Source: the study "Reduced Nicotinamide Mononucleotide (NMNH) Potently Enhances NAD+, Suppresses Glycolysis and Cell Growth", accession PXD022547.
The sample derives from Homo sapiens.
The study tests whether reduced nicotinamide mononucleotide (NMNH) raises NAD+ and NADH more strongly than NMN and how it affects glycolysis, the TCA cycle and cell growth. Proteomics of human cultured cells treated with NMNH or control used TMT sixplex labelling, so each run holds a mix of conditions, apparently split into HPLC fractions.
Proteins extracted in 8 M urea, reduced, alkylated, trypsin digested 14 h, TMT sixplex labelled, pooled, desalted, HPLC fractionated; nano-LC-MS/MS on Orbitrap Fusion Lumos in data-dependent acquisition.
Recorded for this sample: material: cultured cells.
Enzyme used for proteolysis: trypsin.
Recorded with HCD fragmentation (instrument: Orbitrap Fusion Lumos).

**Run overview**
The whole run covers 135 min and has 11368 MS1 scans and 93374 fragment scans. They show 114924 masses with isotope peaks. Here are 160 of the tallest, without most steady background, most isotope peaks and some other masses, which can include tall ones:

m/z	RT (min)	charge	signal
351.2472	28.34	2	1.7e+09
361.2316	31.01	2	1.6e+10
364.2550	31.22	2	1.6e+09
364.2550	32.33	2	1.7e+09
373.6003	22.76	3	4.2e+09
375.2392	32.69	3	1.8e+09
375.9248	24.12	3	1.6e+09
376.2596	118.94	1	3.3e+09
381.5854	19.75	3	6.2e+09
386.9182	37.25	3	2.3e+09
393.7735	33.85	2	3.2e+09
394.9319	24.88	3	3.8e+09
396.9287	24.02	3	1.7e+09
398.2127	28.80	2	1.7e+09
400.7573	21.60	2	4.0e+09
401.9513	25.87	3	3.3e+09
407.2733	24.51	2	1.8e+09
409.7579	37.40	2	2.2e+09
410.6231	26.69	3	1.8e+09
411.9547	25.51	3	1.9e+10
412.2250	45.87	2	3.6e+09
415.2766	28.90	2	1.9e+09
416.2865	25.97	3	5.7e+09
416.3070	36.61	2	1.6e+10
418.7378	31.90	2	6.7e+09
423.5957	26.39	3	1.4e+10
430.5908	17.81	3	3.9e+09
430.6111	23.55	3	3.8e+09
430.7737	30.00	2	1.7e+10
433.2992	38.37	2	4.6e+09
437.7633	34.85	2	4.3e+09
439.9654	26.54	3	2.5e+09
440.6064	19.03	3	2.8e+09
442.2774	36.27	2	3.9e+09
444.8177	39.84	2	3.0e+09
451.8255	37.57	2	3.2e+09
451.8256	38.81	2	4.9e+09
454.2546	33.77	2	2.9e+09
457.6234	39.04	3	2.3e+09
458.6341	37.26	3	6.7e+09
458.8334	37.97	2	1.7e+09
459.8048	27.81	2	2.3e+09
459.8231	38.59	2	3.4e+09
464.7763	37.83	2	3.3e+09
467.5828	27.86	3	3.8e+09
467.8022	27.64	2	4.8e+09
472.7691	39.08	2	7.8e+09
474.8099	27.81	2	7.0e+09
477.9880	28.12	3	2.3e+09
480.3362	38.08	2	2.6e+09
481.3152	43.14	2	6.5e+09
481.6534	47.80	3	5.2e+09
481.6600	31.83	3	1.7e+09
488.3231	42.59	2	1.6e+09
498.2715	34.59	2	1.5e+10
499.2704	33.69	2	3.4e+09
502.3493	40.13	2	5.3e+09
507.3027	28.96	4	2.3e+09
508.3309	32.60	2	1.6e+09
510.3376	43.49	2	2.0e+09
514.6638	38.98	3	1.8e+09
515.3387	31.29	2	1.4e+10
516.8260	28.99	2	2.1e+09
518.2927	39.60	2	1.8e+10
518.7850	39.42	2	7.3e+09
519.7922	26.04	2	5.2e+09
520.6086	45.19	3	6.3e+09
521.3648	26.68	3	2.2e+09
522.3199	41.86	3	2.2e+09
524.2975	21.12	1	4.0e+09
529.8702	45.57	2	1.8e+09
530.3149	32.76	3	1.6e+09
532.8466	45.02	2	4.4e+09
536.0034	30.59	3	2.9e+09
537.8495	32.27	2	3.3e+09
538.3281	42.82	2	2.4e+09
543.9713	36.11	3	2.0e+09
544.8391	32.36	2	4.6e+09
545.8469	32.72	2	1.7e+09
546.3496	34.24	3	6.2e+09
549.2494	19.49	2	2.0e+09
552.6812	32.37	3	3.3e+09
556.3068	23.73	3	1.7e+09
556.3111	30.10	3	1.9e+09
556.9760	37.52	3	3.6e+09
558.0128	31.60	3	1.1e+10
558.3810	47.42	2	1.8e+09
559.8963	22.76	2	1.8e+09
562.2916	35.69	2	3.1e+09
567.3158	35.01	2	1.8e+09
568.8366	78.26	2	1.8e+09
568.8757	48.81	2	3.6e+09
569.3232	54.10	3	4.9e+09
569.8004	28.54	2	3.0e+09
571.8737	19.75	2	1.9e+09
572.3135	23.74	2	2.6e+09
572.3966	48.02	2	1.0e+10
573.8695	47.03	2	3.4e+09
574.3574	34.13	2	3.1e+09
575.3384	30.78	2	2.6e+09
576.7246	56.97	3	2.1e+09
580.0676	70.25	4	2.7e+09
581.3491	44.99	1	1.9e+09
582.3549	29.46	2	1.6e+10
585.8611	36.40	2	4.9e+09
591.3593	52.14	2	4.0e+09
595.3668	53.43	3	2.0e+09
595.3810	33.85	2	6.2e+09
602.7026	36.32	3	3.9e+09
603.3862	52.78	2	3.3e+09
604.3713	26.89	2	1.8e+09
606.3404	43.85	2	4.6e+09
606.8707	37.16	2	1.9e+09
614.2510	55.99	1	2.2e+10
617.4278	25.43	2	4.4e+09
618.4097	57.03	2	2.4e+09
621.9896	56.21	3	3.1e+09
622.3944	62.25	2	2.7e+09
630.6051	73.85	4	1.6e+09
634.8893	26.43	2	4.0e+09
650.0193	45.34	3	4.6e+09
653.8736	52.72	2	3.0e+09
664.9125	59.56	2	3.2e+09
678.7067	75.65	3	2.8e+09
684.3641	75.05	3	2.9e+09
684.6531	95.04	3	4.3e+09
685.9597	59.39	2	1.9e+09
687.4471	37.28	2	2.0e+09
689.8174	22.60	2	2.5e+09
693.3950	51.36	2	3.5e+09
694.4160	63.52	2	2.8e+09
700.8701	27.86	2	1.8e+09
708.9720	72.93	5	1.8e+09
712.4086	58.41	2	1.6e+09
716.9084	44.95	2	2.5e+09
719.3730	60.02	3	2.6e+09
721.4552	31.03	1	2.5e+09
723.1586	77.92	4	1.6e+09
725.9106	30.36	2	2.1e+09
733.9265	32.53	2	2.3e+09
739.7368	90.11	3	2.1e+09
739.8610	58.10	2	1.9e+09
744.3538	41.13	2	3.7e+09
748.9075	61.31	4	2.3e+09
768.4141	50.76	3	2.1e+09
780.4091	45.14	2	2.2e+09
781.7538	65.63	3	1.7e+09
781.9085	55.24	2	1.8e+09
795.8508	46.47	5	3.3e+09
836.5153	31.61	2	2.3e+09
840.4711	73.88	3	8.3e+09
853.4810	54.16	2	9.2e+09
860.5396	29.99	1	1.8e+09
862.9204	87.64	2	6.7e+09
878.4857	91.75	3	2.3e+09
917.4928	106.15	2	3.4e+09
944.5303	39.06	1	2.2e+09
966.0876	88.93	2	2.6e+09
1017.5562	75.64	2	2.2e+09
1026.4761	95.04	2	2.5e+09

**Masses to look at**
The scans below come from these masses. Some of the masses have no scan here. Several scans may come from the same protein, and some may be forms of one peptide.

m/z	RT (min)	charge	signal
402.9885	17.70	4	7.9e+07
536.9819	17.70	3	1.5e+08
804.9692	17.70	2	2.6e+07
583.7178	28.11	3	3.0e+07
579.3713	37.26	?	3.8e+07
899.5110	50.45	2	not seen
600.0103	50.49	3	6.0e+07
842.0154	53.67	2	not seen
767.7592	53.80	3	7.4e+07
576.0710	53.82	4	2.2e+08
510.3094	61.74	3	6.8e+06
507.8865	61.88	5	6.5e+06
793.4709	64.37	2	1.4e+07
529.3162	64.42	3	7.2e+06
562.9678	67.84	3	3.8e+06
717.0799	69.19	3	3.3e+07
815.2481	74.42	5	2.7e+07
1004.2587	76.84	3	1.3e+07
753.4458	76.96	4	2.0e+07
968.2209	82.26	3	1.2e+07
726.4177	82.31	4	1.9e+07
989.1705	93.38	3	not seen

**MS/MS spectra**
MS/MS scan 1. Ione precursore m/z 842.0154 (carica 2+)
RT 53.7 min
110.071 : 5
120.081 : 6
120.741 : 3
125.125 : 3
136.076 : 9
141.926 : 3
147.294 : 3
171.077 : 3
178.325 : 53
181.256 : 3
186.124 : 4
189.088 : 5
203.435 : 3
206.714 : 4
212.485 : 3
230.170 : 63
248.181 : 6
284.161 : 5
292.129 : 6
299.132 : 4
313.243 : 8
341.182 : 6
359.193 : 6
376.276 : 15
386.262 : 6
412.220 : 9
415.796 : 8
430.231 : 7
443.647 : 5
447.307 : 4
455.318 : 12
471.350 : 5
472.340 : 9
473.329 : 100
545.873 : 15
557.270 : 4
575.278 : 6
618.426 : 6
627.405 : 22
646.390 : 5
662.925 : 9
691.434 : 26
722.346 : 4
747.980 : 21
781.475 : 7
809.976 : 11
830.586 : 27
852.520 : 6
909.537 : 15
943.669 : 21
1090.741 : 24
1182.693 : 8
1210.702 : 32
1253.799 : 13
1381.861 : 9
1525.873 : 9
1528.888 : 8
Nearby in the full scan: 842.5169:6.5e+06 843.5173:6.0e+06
Labelled peaks: y1 +K[+229.1629] 376.276, y2 +P 473.329, y3 +K[+229.1629] 830.586, y4 +L 943.669, y5 +F 1090.741, y5^2 545.873, y6 +Y 1253.799, y6^2 627.405, y7^2 +A 662.925, y8 +G 1381.861, y8^2 691.434, y9^2 +I 747.980, b2 +ST 189.088, b4 +IG 359.193, b5 +A 430.231, b9 1210.702, y2-H2O 455.318, b2-H2O 171.077, b3-H2O 284.161, b4-H2O 341.182, b5-H2O 412.220, b6-H2O 575.278, b7-H2O 722.346, GAY internal 292.129, LK[+229.1629] internal 471.350, imm F 120.081, imm Y 136.076, intact tag 230.170
Match: STIGAYFLK[+229.1629]PK[+229.1629] [very high]

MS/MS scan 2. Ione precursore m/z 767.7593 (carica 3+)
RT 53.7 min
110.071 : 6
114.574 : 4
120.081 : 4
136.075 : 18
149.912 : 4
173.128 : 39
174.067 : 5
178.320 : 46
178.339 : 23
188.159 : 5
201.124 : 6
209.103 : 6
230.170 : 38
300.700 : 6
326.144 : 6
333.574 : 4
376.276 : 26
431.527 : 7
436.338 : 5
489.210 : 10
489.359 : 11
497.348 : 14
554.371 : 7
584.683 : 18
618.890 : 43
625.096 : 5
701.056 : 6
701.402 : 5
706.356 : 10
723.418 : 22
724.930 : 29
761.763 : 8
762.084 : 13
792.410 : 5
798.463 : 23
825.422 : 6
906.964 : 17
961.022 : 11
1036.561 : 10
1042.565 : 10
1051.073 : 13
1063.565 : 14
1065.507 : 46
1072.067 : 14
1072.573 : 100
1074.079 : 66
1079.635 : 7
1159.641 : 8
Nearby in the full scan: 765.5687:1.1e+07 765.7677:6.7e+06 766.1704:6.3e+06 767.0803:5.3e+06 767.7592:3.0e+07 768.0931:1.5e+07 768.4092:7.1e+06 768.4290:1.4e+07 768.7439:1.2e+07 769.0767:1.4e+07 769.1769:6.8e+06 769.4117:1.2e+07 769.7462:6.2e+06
Labelled peaks: y1 +K[+229.1629] 376.276, y2 +L 489.359, y4^2 +FK[+229.1629] 497.348, y5^2 +N 554.371, y6^2 +E 618.890, y8^2 +PD 724.930, y9^2 +F 798.463, y13^2 1051.073, y13^3 701.056, b2 +SI 201.124, b6 706.356, b9 +FPD 1065.507, b13^2 906.964, y12-NH3^2 961.022, y13-NH3^2 1042.565, a2 173.128, precursor-H2O^3 761.763, precursor-NH3^3 762.084, imm F 120.081, imm Y 136.075, intact tag 230.170
Match: SIYGERFPDENFK[+229.1629]LK[+229.1629] [very high]

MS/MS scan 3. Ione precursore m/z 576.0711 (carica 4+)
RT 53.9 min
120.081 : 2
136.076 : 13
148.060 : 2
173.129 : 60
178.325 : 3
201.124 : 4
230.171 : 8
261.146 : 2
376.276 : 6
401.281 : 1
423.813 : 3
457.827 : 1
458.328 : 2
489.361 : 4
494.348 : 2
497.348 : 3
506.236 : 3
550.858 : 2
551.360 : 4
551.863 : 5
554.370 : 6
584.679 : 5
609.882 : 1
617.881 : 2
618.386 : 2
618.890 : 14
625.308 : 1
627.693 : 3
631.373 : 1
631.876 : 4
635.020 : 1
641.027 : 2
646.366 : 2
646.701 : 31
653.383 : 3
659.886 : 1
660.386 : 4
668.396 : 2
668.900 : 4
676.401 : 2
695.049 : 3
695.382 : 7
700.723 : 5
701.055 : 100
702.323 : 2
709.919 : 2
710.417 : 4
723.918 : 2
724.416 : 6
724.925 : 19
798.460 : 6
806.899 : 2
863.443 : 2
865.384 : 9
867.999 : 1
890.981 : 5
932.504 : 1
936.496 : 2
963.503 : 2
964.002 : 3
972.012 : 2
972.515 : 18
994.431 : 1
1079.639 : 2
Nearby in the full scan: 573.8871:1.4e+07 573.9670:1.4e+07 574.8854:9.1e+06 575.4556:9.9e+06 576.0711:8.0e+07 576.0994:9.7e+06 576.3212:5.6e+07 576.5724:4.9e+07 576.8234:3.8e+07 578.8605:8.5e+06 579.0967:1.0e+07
Same neutral mass as scan 2, at another charge and at about the same time. Recurring here: that scan's y1, y2, y4^2, y5^2, y6^2, y8^2, y9^2 and y13^3.
Labelled peaks: y1 +K[+229.1629] 376.276, y2 +L 489.361, y3^2 +K[+229.1629] 423.813, y4^2 +F 497.348, y5^2 +N 554.370, y6^2 +E 618.890, y7^2 +D 676.401, y8^2 +P 724.925, y9^2 +F 798.460, y10^3 +R 584.679, y11^3 +E 627.693, y12^3 +G 646.701, y13^3 +Y 701.055, b2 +SI 201.124, b14^2 963.503, y6-H2O^2 609.882, y10-NH3^2 867.999, a2 173.129, YGER internal 506.236, imm F 120.081, imm Y 136.076, intact tag 230.171, b14^2 isotope 964.002
Match: SIYGERFPDENFK[+229.1629]LK[+229.1629] [very high]

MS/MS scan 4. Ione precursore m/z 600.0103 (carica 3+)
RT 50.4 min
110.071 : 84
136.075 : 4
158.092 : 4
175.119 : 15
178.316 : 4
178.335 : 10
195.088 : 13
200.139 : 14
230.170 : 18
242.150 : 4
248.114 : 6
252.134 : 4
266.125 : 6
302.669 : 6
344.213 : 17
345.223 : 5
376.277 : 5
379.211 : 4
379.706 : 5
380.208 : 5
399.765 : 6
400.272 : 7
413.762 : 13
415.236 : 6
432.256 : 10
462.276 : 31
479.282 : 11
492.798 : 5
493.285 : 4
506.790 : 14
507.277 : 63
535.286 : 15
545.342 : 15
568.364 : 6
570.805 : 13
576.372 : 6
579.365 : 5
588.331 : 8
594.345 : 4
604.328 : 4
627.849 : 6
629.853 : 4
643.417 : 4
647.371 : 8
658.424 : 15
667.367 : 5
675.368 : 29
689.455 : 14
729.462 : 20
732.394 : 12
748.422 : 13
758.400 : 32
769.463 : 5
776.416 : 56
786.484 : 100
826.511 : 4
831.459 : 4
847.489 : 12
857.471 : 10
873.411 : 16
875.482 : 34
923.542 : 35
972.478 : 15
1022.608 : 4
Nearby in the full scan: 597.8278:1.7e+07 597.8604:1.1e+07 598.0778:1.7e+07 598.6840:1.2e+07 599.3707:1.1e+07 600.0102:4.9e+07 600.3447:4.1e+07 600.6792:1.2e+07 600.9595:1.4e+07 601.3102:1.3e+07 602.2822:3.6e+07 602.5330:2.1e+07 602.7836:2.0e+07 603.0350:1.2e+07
Labelled peaks: y1 +R 175.119, y3 +GL 345.223, y4 +S 432.256, y5 +L 545.342, y6 +L 658.424, y7 +A 729.462, y8 +G 786.484, y9 +H 923.542, y9^2 462.276, y10 +V 1022.608, b1 +[+229.1629]-N 344.213, b2 +Y 507.277, b3 +P 604.328, b4 +A 675.368, b5 +T 776.416, b6 +V 875.482, b8^2 +HG 535.286, b9^2 +A 570.805, y1-NH3 158.092, y8-NH3 769.463, b5-H2O 758.400, b6-H2O 857.471, a2 479.282, a4 647.371, a5 748.422, a6 847.489, HG internal 195.088, GAL internal 242.150, HGA internal 266.125, HGAL internal 379.211, imm H 110.071, imm Y 136.075, intact tag 230.170
Match: [+229.1629]-NYPATVHGALLSGLR [very high]

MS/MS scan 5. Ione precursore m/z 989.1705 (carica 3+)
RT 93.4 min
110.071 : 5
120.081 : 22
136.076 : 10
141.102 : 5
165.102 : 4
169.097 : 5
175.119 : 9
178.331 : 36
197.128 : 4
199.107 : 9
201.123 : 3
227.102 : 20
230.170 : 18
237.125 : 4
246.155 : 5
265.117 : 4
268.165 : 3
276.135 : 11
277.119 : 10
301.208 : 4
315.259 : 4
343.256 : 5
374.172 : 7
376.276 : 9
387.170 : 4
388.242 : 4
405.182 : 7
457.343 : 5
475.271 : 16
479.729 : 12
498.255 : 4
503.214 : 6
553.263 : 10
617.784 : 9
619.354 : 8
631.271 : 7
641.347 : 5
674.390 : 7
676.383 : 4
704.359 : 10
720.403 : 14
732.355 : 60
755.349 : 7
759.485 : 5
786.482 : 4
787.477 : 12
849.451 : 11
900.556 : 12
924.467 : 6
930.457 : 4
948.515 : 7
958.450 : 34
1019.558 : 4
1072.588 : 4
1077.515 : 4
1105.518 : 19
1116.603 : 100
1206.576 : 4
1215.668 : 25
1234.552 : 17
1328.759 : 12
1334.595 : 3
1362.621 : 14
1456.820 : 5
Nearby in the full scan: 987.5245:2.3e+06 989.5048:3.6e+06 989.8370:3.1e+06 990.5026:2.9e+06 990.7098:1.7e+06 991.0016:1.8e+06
Labelled peaks: y1 +R 175.119, y2 +A 246.155, y5 +PYL 619.354, y6 +T 720.403, y7 +E 849.451, y8 +V 948.515, y9 +A 1019.558, y10 +P 1116.603, y11 +V 1215.668, y12 +I 1328.759, y13 +Q 1456.820, b1 +[+229.1629]-A 301.208, b2 +S 388.242, b3 +S 475.271, b5 +PC[+57.0215] 732.355, b7 +PE 958.450, b8 +F 1105.518, b9 +E 1234.552, b10 +Q 1362.621, a5 704.359, a7 930.457, PA-CO internal 141.102, PA internal 169.097, VP internal 197.128, TP internal 199.107, PE internal 227.102, VPA internal 268.165, QF internal 276.135, EF internal 277.119, PEF internal 374.172, PAVET internal 498.255, PEFE internal 503.214, PEFEQ internal 631.271, imm F 120.081, imm Y 136.076, intact tag 230.170
Match: [+229.1629]-ASSPC[+57.0215]PEFEQFQIVPAVETPYLAR [very high]

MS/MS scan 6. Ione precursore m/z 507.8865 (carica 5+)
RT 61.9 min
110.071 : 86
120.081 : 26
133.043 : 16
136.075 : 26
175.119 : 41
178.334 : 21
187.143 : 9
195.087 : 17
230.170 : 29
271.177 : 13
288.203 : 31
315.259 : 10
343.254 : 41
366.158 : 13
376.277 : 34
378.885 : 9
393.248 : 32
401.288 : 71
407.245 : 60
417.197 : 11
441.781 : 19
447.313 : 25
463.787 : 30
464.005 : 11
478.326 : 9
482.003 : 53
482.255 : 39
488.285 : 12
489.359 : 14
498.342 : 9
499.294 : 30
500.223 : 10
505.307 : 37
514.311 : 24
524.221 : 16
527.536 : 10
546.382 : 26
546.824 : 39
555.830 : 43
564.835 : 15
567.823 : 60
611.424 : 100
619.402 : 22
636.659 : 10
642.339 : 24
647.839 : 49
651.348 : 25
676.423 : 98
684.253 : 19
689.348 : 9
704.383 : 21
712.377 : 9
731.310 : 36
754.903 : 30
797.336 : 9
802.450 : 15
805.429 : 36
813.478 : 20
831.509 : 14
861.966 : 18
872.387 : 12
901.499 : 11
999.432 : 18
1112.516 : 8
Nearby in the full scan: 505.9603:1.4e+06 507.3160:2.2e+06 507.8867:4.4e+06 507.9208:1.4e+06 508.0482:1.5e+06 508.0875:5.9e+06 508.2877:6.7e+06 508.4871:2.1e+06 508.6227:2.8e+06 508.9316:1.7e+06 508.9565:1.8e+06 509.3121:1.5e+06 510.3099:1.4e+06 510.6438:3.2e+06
Labelled peaks: y1 +R 175.119, y2 +L 288.203, y3 +I 401.288, y5 +PL 611.424, y7^2 +RD 441.781, y8^2 +D 499.294, y9^2 +H 567.823, y9^3 378.885, y10^2 +C[+57.0215] 647.839, y11^2 +L 704.383, y12^2 +T 754.903, y13^2 +T 805.429, y14^2 +L 861.966, b1 +[+229.1629]-L 343.254, b3 +YI 619.402, b4 +G 676.423, b5 +H 813.478, b5^2 407.245, b6^2 +L 463.787, b7^2 +T 514.311, b8^2 +T 564.835, b14^3 642.339, b16^3 +PL 712.377, y2-NH3 271.177, b7-H2O^2 505.307, b8-H2O^2 555.830, a1 315.259, a2 478.326, GH internal 195.087, HDRD internal 524.221, imm H 110.071, imm C(cam) 133.043, imm Y 136.075, intact tag 230.170
Match: [+229.1629]-LYIGHLTTLC[+57.0215]HDRDPLILR [very high]

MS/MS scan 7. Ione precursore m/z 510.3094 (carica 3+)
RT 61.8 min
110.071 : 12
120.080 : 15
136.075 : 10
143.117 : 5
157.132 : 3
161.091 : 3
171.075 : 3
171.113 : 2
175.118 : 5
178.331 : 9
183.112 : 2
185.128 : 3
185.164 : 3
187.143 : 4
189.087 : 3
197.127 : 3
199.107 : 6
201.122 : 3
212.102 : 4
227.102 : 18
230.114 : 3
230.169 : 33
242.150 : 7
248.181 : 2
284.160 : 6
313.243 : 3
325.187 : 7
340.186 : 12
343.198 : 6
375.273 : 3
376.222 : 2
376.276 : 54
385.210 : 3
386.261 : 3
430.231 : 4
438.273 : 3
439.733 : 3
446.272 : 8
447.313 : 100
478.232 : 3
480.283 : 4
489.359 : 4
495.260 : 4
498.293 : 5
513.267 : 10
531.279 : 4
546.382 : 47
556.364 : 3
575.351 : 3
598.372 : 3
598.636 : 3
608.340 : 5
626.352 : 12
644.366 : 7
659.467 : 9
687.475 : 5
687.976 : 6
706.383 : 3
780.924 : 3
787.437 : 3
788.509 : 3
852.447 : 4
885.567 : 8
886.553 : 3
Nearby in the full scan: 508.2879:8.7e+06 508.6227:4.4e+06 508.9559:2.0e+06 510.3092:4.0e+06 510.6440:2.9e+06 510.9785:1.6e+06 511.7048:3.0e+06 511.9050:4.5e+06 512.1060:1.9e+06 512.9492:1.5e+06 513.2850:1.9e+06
Labelled peaks: y1 +K[+229.1629] 376.276, y2 +A 447.313, y3 +V 546.382, y4 +I 659.467, y5 +E 788.509, y6 +P 885.567, b2 +ST 189.087, b4 +LQ 430.231, b5 +T 531.279, b6 +L 644.366, b2-H2O 171.075, b3-H2O 284.160, b5-H2O 513.267, b6-H2O 626.352, b8-H2O 852.447, a2 161.091, VA-CO internal 143.117, VA internal 171.113, PE-CO internal 199.107, QT-H2O internal 212.102, PE internal 227.102, QT internal 230.114, LQ internal 242.150, TLQ-H2O internal 325.187, LPE internal 340.186, TLQ internal 343.198, intact tag 230.169
Match: STLQTLPEIVAK[+229.1629] [very high]

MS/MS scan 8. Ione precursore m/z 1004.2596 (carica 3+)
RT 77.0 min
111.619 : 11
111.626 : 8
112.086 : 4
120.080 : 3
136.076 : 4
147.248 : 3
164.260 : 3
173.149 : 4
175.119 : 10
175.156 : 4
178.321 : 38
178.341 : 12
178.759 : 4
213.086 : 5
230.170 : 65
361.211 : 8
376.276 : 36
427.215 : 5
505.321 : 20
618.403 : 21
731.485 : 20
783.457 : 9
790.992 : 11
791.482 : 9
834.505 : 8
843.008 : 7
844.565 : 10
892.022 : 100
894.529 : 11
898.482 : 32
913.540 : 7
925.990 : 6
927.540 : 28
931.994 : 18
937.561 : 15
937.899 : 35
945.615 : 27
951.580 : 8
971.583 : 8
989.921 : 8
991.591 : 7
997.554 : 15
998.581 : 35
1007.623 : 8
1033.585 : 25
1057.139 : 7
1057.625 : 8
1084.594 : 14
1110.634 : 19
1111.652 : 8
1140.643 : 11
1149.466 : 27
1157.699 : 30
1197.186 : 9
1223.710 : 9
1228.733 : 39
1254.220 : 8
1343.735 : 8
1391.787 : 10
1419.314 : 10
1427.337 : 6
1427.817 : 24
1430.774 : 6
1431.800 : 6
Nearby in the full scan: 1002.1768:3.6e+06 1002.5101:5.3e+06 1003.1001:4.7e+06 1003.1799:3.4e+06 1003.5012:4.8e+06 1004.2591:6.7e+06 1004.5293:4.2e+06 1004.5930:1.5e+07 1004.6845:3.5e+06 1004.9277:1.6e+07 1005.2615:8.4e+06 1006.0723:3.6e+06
Labelled peaks: y1 +K[+229.1629] 376.276, y2 +E 505.321, y3 +L 618.403, y4 +L 731.485, y5 +L 844.565, y6 +T 945.615, y8 +PD 1157.699, y9 +A 1228.733, y11 +SD 1430.774, y12^2 +K[+229.1629] 894.529, y14^2 +II 1007.623, y15^2 +V 1057.139, y19^3 937.561, b5 783.457, b6 +D 898.482, b7 +V 997.554, b8 +I 1110.634, b9 +I 1223.710, b10^2 +K[+229.1629] 790.992, b11^2 +S 834.505, b12^2 +D 892.022, b13^2 +A 927.540, b15^2 +PD 1033.585, b17^2 +TL 1140.643, b18^2 +L 1197.186, precursor-NH3^3 998.581, PD internal 213.086, PDTL internal 427.215, intact tag 230.170, y19^3 isotope 937.899
Match: [+42.0106]-GTPQK[+229.1629]DVIIK[+229.1629]SDAPDTLLLEK[+229.1629] [very high]

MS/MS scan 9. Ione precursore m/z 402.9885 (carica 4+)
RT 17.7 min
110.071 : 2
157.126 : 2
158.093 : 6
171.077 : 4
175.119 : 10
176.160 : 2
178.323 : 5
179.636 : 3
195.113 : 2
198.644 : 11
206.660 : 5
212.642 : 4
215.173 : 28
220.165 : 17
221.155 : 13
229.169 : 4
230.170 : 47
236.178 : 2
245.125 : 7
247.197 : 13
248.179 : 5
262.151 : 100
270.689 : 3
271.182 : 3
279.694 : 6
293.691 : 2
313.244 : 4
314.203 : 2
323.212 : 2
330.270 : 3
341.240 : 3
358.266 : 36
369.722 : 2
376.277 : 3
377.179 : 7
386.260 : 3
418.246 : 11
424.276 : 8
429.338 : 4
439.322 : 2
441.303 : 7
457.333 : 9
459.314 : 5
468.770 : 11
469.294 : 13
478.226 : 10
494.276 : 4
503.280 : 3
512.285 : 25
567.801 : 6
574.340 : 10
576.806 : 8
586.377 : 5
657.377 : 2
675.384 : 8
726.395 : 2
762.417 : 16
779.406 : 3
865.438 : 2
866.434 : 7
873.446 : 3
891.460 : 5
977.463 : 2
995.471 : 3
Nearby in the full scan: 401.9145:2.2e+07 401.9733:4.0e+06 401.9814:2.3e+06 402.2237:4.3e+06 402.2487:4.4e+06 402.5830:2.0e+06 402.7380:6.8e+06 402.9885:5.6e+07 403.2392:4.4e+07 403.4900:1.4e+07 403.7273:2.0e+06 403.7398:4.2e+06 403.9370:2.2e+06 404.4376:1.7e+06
Labelled peaks: y1 +R 175.119, y2 +S 262.151, y3 +D 377.179, y4 +T 478.226, y5^2 +K[+229.1629] 418.246, y6^2 +T 468.770, y7^2 +S 512.285, y8^2 +E 576.806, b1 +[+229.1629]-K 358.266, b1^2 179.636, b2 +V 457.333, b2^2 229.169, b3 +E 586.377, b3^2 293.691, y1-NH3 158.093, y2-NH3 245.125, y7-H2O^2 503.280, y8-H2O^2 567.801, b2-H2O 439.322, b2-H2O^2 220.165, a1 330.270, a2 429.338, TK[+229.1629]-H2O internal 441.303, TK[+229.1629] internal 459.314, K[+229.1629]TD internal 574.340, ESTK[+229.1629] internal 675.384, intact tag 230.170
Match: [+229.1629]-KVESTK[+229.1629]TDSR [high]

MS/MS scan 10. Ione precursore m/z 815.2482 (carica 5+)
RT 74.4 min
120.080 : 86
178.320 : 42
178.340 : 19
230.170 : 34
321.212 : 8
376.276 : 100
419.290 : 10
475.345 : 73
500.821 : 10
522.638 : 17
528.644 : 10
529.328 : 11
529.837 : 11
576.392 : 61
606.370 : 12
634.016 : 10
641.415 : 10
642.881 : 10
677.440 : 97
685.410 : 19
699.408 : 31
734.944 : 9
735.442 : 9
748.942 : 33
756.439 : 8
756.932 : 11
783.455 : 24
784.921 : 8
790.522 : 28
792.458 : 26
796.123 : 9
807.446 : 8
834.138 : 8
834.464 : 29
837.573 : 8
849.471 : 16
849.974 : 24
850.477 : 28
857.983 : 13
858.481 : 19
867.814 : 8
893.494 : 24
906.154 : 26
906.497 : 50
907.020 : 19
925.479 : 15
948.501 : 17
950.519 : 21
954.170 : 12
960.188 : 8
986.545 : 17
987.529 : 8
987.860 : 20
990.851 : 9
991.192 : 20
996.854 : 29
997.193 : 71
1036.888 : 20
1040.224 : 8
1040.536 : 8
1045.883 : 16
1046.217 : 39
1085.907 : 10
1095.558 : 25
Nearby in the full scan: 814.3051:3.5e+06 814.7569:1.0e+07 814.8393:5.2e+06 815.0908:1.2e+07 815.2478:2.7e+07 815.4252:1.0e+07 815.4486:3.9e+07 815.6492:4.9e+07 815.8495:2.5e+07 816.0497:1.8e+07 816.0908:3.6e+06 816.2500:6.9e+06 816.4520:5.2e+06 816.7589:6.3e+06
Labelled peaks: y1 +K[+229.1629] 376.276, y2 +V 475.345, y3 +T 576.392, y4 +T 677.440, y5 +I 790.522, b3 +[+229.1629]-LK[+229.1629]H 837.573, b3^2 419.290, b4^2 +Y 500.821, b5^2 +G 529.328, b7^2 +PG 606.370, b8^2 +W 699.408, b9^2 +V 748.942, b10^2 +S 792.458, b10^3 528.644, b11^2 +M 857.983, b12^2 +A 893.494, b13^2 +N 950.519, b13^3 634.016, b18^3 867.814, b19^3 +N[+0.9840] 906.154, b21^3 +GS 954.170, b22^3 +Q 996.854, b23^3 +F 1045.883, b10-H2O^2 783.455, b11-NH3^2 849.471, imm F 120.080, intact tag 230.170, b11-NH3^2 isotope 849.974, b11-NH3^2 2nd isotope 850.477, b11^2 isotope 858.481, b22^3 isotope 997.193, b23^3 isotope 1046.217
Match: [+229.1629]-LK[+229.1629]HYGPGWVSMANAGK[+229.1629]DTN[+0.9840]GSQFFITTVK[+229.1629] [moderate]

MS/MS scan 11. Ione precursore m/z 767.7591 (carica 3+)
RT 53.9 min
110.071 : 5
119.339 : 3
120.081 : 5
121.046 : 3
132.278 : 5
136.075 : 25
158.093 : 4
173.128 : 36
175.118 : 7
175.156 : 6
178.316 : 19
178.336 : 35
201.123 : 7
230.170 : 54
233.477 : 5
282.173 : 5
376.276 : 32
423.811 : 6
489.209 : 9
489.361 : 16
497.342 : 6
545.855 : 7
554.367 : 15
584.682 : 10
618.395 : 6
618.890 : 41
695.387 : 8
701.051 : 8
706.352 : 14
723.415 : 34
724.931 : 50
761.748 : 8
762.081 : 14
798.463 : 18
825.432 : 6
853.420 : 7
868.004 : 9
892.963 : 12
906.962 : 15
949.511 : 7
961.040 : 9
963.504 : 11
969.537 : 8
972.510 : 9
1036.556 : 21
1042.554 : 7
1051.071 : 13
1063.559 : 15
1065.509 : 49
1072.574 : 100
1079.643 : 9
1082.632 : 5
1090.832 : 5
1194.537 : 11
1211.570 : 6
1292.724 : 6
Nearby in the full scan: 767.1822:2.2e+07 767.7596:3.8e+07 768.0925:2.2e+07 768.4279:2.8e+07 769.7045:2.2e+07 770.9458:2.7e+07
Same neutral mass as scan 3, in a different charge state and at about the same time. The peaks in common include that scan's y2, y3^2, y4^2, y5^2, y6^2, y8^2, y9^2 and y13^3.
Labelled peaks: y1 +K[+229.1629] 376.276, y2 +L 489.361, y3^2 +K[+229.1629] 423.811, y4^2 +F 497.342, y5^2 +N 554.367, y6^2 +E 618.890, y8^2 +PD 724.931, y9^2 +F 798.463, y12^2 +GER 969.537, y13^2 +Y 1051.071, y13^3 701.051, b2 +SI 201.123, b6 706.352, b7 +F 853.420, b9 +PD 1065.509, b10 +E 1194.537, b13^2 +NFK[+229.1629] 906.962, b14^2 +L 963.504, y5-NH3^2 545.855, y10-NH3^2 868.004, y12-NH3^2 961.040, y13-NH3^2 1042.554, a2 173.128, precursor-H2O^3 761.748, precursor-NH3^3 762.081, imm F 120.081, imm Y 136.075, intact tag 230.170
Match: SIYGERFPDENFK[+229.1629]LK[+229.1629] [very high]

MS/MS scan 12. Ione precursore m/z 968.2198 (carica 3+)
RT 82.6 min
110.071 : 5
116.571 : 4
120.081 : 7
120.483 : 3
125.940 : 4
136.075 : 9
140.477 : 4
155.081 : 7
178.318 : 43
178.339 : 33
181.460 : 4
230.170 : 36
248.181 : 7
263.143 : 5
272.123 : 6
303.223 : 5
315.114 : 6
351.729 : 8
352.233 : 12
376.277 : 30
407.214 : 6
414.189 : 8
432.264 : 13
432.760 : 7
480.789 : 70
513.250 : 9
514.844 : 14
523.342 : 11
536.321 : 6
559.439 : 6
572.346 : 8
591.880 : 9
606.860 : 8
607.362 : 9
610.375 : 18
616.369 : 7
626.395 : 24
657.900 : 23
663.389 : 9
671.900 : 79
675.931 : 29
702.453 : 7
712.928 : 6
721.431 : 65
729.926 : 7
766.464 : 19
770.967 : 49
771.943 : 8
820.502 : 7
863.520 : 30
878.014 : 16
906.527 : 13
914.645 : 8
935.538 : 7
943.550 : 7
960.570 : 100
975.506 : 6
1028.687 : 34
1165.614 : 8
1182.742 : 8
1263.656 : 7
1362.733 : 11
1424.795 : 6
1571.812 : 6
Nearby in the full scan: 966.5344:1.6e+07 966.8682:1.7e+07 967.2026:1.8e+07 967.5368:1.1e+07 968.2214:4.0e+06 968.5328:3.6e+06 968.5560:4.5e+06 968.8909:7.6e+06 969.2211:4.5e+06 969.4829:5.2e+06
Labelled peaks: y1 +K[+229.1629] 376.277, y2 +F 523.342, y3 +S 610.375, y5 +GV 766.464, y6 +P 863.520, y6^2 432.264, y7 +P 960.570, y7^2 480.789, y10 +DGM 1263.656, y11 +V 1362.733, b4 914.645, b5 +N 1028.687, b5^2 514.844, b7 +PG 1182.742, b7^2 591.880, b8^2 +C[+57.0215] 671.900, b9^2 +V 721.431, b10^2 +V 770.967, b11^2 +V 820.502, b12^2 +D 878.014, b13^2 +G 906.527, y7-NH3 943.550, b8-NH3^2 663.389, b9-NH3^2 712.928, a1 559.439, PG internal 155.081, VDG internal 272.123, PGC[+57.0215] internal 315.114, PGC[+57.0215]VV internal 513.250, imm F 120.081, intact tag 230.170
Match: [+229.1629]-K[+229.1629]ITINPGC[+57.0215]VVVDGMPPGVSFK[+229.1629] [very high]

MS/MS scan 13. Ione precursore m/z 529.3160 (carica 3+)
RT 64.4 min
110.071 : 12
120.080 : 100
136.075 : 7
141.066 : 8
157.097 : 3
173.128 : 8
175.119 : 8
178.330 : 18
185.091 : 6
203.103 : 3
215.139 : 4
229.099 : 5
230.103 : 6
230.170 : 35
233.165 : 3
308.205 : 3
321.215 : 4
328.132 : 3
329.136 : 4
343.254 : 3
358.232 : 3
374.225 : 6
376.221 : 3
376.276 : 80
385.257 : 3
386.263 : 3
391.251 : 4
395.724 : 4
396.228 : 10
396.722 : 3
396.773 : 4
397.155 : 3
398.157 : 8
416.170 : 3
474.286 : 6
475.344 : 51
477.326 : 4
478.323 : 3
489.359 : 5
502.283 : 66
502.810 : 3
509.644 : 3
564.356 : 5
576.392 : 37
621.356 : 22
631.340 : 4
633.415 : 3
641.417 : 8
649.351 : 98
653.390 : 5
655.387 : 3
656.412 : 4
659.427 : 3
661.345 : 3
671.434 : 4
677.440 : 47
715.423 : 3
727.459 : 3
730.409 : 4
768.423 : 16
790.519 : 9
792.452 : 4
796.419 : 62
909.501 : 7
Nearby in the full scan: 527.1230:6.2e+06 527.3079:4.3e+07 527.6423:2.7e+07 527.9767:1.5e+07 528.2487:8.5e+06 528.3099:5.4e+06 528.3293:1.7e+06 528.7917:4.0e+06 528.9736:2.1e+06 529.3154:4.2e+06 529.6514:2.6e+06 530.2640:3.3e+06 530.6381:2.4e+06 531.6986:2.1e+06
Labelled peaks: y1 +K[+229.1629] 376.276, y2 +V 475.344, y3 +T 576.392, y4 +T 677.440, y5 +I 790.519, b2 +[+229.1629]-GS 374.225, b3 +Q 502.283, b4 +F 649.351, b5 +F 796.419, b6 +I 909.501, y4-H2O 659.427, b4-H2O 631.340, a3 474.286, a4 621.356, a5 768.423, TT-H2O internal 185.091, TT internal 203.103, IT internal 215.139, imm F 120.080, intact tag 230.170
Match: [+229.1629]-GSQFFITTVK[+229.1629] [very high]

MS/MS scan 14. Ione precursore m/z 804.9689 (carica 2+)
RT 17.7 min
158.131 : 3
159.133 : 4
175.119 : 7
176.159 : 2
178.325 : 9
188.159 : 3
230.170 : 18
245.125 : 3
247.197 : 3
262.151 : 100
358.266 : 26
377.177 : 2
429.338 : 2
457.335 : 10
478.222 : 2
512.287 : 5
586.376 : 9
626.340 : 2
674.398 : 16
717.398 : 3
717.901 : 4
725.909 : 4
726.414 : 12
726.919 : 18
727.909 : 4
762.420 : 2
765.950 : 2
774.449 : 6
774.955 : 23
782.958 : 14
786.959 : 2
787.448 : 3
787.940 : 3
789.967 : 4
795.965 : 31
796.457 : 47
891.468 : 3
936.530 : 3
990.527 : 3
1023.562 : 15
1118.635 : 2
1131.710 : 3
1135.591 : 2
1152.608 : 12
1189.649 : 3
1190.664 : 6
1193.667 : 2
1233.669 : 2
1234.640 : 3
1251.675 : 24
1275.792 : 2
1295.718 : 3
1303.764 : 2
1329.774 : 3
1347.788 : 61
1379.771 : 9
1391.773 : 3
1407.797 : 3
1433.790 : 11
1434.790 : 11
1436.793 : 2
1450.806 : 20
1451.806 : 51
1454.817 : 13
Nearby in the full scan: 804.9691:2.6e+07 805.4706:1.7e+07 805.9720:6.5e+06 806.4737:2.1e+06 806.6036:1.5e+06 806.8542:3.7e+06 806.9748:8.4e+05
The same neutral mass as scan 9, in a different charge state and at about the same time. The peaks in common include that scan's b1, b2, b3, y1, y2, y3, y4 and y7^2.
Labelled peaks: y1 +R 175.119, y2 +S 262.151, y3 +D 377.177, y4 +T 478.222, y6 +TK[+229.1629] 936.530, y7 +S 1023.562, y7^2 512.287, y8 +E 1152.608, y9 +V 1251.675, y9^2 626.340, b1 +[+229.1629]-K 358.266, b2 +V 457.335, b3 +E 586.376, b5 +ST 774.449, b6 +K[+229.1629] 1131.710, b8 +TD 1347.788, b8^2 674.398, y2-NH3 245.125, y9-H2O 1233.669, y9-NH3 1234.640, b8-H2O 1329.774, a2 429.338, precursor-H2O^2 795.965, precursor-NH3^2 796.457, intact tag 230.170
Match: [+229.1629]-KVESTK[+229.1629]TDSR [high]

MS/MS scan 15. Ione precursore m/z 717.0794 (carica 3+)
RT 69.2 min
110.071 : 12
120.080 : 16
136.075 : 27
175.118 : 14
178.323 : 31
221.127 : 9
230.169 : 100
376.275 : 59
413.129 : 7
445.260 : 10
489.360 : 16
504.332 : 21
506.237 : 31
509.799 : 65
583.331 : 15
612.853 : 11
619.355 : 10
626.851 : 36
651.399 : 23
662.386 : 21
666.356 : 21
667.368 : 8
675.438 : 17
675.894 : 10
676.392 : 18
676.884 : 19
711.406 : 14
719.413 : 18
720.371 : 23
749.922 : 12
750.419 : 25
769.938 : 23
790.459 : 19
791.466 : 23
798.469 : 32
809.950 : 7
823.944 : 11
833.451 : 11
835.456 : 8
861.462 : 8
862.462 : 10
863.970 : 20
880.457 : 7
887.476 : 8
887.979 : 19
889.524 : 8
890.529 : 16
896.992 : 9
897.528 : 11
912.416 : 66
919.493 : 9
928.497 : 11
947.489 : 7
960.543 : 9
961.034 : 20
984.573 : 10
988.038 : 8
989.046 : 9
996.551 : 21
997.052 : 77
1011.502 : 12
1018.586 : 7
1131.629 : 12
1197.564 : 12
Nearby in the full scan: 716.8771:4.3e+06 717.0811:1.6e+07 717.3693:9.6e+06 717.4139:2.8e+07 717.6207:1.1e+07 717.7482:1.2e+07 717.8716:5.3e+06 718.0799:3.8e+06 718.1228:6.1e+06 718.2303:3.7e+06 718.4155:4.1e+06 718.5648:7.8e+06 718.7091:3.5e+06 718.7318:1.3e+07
Labelled peaks: y1 +K[+229.1629] 376.275, y2 +Q 504.332, y3 +F 651.399, y4 +F 798.469, y5 +V 897.528, y6 +S 984.573, y7 +F 1131.629, b3 +[+229.1629]-GSA 445.260, b6 +TK[+229.1629]D 1018.586, b6^2 509.799, b7^2 +F 583.331, b8^2 +S 626.851, b9^2 +V 676.392, b10^2 +F 749.922, b12^2 +FQ 887.476, b9-H2O^2 667.368, precursor-NH3^3 711.406, imm F 120.080, intact tag 230.169
Match: [+229.1629]-GSATK[+229.1629]DFSVFFQK[+229.1629] [very high]

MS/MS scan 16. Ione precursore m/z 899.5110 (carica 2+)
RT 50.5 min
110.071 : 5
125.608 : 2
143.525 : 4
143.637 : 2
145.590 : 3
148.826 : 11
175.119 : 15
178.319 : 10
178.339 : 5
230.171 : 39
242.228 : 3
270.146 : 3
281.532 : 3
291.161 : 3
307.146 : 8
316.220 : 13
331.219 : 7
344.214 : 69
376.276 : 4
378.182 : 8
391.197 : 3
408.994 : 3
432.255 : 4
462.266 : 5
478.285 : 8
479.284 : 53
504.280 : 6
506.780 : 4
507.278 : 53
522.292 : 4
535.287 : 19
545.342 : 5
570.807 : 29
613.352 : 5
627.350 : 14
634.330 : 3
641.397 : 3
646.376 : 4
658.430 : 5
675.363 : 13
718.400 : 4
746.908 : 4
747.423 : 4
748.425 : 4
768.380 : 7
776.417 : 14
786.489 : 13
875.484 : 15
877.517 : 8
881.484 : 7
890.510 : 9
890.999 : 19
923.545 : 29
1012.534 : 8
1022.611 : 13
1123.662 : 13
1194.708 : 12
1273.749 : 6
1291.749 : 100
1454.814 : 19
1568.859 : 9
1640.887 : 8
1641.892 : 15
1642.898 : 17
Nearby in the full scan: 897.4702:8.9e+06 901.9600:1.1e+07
The same neutral mass as scan 4, in a different charge state and at about the same time. Shared peaks include that scan's y1, y4, y5, y6, y8, y9, y9^2 and y10.
Labelled peaks: y1 +R 175.119, y4 +SGL 432.255, y5 +L 545.342, y6 +L 658.430, y8 +GA 786.489, y9 +H 923.545, y9^2 462.266, y10 +V 1022.611, y11 +T 1123.662, y12 +A 1194.708, y13 +P 1291.749, y13^2 646.376, y14 +Y 1454.814, b1 +[+229.1629]-N 344.214, b2 +Y 507.278, b4 +PA 675.363, b5 +T 776.417, b6 +V 875.484, b7 +H 1012.534, b7^2 506.780, b8^2 +G 535.287, b9^2 +A 570.807, b10^2 +L 627.350, y6-NH3 641.397, y13-H2O 1273.749, b12-H2O^2 718.400, b13-H2O^2 746.908, a1 316.220, a2 479.284, a5 748.425, precursor-H2O^2 890.510, precursor-NH3^2 890.999, PAT internal 270.146, imm H 110.071, intact tag 230.171
Match: [+229.1629]-NYPATVHGALLSGLR [very high]

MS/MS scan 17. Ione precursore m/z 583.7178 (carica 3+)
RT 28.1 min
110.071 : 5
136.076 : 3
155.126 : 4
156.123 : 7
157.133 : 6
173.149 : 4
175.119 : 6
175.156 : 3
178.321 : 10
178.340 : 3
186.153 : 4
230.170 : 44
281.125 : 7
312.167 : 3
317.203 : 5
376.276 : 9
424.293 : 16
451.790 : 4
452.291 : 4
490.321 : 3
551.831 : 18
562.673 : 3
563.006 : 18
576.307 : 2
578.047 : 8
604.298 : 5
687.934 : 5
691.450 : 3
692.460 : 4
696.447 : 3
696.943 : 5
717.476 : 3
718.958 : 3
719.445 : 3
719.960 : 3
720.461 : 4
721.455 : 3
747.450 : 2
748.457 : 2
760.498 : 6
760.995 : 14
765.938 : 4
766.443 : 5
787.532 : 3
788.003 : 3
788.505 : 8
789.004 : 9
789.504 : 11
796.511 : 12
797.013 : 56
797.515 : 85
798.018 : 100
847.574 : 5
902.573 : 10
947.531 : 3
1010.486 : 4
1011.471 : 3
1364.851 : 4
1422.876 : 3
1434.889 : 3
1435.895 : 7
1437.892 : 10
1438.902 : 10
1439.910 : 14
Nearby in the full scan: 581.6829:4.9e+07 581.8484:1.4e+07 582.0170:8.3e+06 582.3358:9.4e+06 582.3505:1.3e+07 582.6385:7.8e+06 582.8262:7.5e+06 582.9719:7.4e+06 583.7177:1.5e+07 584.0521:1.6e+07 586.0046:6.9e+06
Labelled peaks: y1 +K[+229.1629] 376.276, y2 +N 490.321, y3 +K[+229.1629] 847.574, y3^2 424.293, b1 +[+229.1629]-S 317.203, b4 +LK[+229.1629]D 902.573, b4^2 451.790, precursor-NH3^3 578.047, intact tag 230.170, b4^2 isotope 452.291
Match: [+229.1629]-SLK[+229.1629]DK[+229.1629]NK[+229.1629] [high]

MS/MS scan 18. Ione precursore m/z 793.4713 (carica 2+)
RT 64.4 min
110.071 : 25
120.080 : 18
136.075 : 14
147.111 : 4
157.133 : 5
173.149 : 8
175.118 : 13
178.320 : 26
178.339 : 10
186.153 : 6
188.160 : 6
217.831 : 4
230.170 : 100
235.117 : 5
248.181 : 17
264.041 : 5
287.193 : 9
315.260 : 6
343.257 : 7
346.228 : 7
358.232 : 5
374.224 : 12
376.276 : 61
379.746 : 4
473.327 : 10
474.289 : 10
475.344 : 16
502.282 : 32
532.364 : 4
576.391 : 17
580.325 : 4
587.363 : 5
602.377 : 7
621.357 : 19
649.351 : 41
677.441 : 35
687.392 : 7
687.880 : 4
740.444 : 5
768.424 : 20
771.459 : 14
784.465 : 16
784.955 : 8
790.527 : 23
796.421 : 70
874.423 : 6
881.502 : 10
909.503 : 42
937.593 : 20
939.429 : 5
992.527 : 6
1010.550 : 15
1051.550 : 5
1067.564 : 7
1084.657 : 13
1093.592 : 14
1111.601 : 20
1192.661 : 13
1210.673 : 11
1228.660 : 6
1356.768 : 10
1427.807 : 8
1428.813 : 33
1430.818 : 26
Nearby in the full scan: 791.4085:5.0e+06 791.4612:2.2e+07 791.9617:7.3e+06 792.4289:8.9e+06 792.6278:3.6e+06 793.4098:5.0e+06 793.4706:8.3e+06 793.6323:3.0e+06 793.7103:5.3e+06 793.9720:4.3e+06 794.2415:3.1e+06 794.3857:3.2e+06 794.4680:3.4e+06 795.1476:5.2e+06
The same neutral mass as scan 13, in a different charge state and at about the same time. Shared peaks include that scan's b4, b5, b6, y1, y2, y3, y4 and y5.
Labelled peaks: y1 +K[+229.1629] 376.276, y2 +V 475.344, y3 +T 576.391, y4 +T 677.441, y5 +I 790.527, y6 +F 937.593, y7 +F 1084.657, b1 +[+229.1629]-G 287.193, b2 +S 374.224, b3 +Q 502.282, b4 +F 649.351, b5 +F 796.421, b6 +I 909.503, b7 +T 1010.550, b8 +T 1111.601, b9 +V 1210.673, b8-H2O 1093.592, b9-H2O 1192.661, a2 346.228, a3 474.289, a4 621.357, a5 768.424, precursor-H2O^2 784.465, precursor-NH3^2 784.955, imm F 120.080, intact tag 230.170
Match: [+229.1629]-GSQFFITTVK[+229.1629] [very high]

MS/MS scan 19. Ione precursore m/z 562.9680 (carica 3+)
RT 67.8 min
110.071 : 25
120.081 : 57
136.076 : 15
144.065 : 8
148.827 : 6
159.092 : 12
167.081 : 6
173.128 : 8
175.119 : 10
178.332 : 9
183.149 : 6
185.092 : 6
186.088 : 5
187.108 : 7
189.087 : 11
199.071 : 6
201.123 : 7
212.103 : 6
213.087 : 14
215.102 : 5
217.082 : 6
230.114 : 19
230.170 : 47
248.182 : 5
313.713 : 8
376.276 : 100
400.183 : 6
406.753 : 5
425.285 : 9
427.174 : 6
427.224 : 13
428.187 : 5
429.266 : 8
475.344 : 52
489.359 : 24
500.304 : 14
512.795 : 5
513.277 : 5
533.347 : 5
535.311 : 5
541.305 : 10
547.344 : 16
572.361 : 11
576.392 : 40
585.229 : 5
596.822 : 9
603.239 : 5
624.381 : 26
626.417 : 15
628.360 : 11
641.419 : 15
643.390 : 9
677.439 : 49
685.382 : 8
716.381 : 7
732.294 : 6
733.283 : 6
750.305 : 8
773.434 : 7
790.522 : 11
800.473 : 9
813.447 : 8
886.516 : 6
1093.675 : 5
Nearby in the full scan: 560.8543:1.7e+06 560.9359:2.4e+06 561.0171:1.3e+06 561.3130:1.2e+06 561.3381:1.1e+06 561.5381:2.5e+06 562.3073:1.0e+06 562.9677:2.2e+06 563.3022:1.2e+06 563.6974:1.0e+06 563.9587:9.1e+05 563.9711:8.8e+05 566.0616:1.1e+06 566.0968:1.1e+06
Compared with scan 18, the neutral mass is about 100.95 Da heavier. Shared peaks include scan 18's y1, y2, y3, y4 and y5. Moved by the same mass: scan 18's b3 to 603.239 (b6 here), b4 to 750.305 (b7 here).
Labelled peaks: y1 +K[+229.1629] 376.276, y2 +V 475.344, y3 +T 576.392, y4 +T 677.439, y5 +I 790.522, b2 +DT 217.082, b6 603.239, b7 +F 750.305, b2-H2O 199.071, b6-H2O 585.229, b7-H2O 732.294, b7-NH3 733.283, a2 189.087, TV-CO internal 173.128, TV internal 201.123, imm F 120.081, intact tag 230.170
Match: DTNGSQFFITTVK[+229.1629] [very high]

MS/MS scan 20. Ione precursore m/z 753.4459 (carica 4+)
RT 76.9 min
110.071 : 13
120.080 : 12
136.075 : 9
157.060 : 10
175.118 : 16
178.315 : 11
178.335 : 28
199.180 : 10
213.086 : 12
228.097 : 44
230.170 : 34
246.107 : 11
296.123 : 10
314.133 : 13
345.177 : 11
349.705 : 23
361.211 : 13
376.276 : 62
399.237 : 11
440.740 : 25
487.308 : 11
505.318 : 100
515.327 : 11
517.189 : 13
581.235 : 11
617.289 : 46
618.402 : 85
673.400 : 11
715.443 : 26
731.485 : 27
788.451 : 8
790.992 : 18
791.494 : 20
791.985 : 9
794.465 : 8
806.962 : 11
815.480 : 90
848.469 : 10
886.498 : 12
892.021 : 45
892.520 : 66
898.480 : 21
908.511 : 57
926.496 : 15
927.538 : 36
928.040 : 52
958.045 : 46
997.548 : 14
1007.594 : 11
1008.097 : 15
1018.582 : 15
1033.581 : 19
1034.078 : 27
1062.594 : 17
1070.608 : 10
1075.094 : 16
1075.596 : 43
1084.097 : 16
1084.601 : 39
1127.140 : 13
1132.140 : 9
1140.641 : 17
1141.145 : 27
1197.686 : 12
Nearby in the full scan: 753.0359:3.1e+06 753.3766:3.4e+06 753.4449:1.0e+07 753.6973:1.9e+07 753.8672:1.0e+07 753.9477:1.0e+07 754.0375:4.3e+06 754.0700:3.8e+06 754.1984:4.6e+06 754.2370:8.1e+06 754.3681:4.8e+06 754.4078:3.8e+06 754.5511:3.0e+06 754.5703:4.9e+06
The same neutral mass as scan 8, in a different charge state and at about the same time. The peaks in common include that scan's b12^2, b13^2, b15^2, b17^2, y1, y2, y3 and y4.
Labelled peaks: y1 +K[+229.1629] 376.276, y2 +E 505.318, y3 +L 618.402, y4 +L 731.485, b6 898.480, b7 +V 997.548, b10^2 +IIK[+229.1629] 790.992, b12^2 +SD 892.021, b13^2 +A 927.538, b15^2 +PD 1033.581, b16^2 +T 1084.097, b17^2 +L 1140.641, y2-H2O 487.308, b6-H2O^2 440.740, b16-H2O^2 1075.094, b16-NH3^2 1075.596, b17-NH3^2 1132.140, PDT-H2O internal 296.123, PDT internal 314.133, intact tag 230.170, b10^2 isotope 791.494, b12^2 isotope 892.520, b13^2 isotope 928.040, b15^2 isotope 1034.078, b16^2 isotope 1084.601, b17^2 isotope 1141.145
Match: [+42.0106]-GTPQK[+229.1629]DVIIK[+229.1629]SDAPDTLLLEK[+229.1629] [very high]

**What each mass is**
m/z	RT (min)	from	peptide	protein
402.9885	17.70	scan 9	[+229.1629]-KVESTK[+229.1629]TDSR	PPIB
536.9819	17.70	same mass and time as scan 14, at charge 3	[+229.1629]-KVESTK[+229.1629]TDSR	PPIB
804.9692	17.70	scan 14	[+229.1629]-KVESTK[+229.1629]TDSR	PPIB
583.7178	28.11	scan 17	[+229.1629]-SLK[+229.1629]DK[+229.1629]NK[+229.1629]	LETM1
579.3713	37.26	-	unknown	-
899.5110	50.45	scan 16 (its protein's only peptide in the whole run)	[+229.1629]-NYPATVHGALLSGLR	KDM1A (rests on one peptide)
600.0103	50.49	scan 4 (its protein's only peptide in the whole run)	[+229.1629]-NYPATVHGALLSGLR	KDM1A (rests on one peptide)
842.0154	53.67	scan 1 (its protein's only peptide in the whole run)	STIGAYFLK[+229.1629]PK[+229.1629]	WDR36 (rests on one peptide)
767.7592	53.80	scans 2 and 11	SIYGERFPDENFK[+229.1629]LK[+229.1629]	PPIB
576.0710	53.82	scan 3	SIYGERFPDENFK[+229.1629]LK[+229.1629]	PPIB
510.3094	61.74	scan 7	STLQTLPEIVAK[+229.1629]	LETM1
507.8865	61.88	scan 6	[+229.1629]-LYIGHLTTLC[+57.0215]HDRDPLILR	ERC1
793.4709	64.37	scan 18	[+229.1629]-GSQFFITTVK[+229.1629]	PPIB
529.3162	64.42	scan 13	[+229.1629]-GSQFFITTVK[+229.1629]	PPIB
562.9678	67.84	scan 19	DTNGSQFFITTVK[+229.1629]	PPIB
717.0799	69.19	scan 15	[+229.1629]-GSATK[+229.1629]DFSVFFQK[+229.1629]	LETM1
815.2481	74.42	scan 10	[+229.1629]-LK[+229.1629]HYGPGWVSMANAGK[+229.1629]DTN[+0.9840]GSQFFITTVK[+229.1629] (uncertain)	PPIB, if the peptide is right
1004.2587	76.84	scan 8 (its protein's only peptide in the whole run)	[+42.0106]-GTPQK[+229.1629]DVIIK[+229.1629]SDAPDTLLLEK[+229.1629]	RABGGTB (rests on one peptide)
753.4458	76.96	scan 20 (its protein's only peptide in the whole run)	[+42.0106]-GTPQK[+229.1629]DVIIK[+229.1629]SDAPDTLLLEK[+229.1629]	RABGGTB (rests on one peptide)
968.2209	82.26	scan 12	[+229.1629]-K[+229.1629]ITINPGC[+57.0215]VVVDGMPPGVSFK[+229.1629]	GTF2I
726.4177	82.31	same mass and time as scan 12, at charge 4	[+229.1629]-K[+229.1629]ITINPGC[+57.0215]VVVDGMPPGVSFK[+229.1629]	GTF2I
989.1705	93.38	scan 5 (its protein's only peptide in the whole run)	[+229.1629]-ASSPC[+57.0215]PEFEQFQIVPAVETPYLAR	KIF1B (rests on one peptide)

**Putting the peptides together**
- Scans 2, 3, 9, 11, 13, 14, 18 and 19: 4 peptides of Peptidyl-prolyl cis-trans isomerase B (PPIB, P23284). These scans cover residues 117-131, 146-158 and 181-190 of its 216 residues. Scan 10 may belong here too.
- Scans 7, 15 and 17: 3 peptides of Mitochondrial proton/calcium exchanger protein (LETM1, O95202). These scans cover residues 126-132, 280-292 and 435-446 of its 739 residues.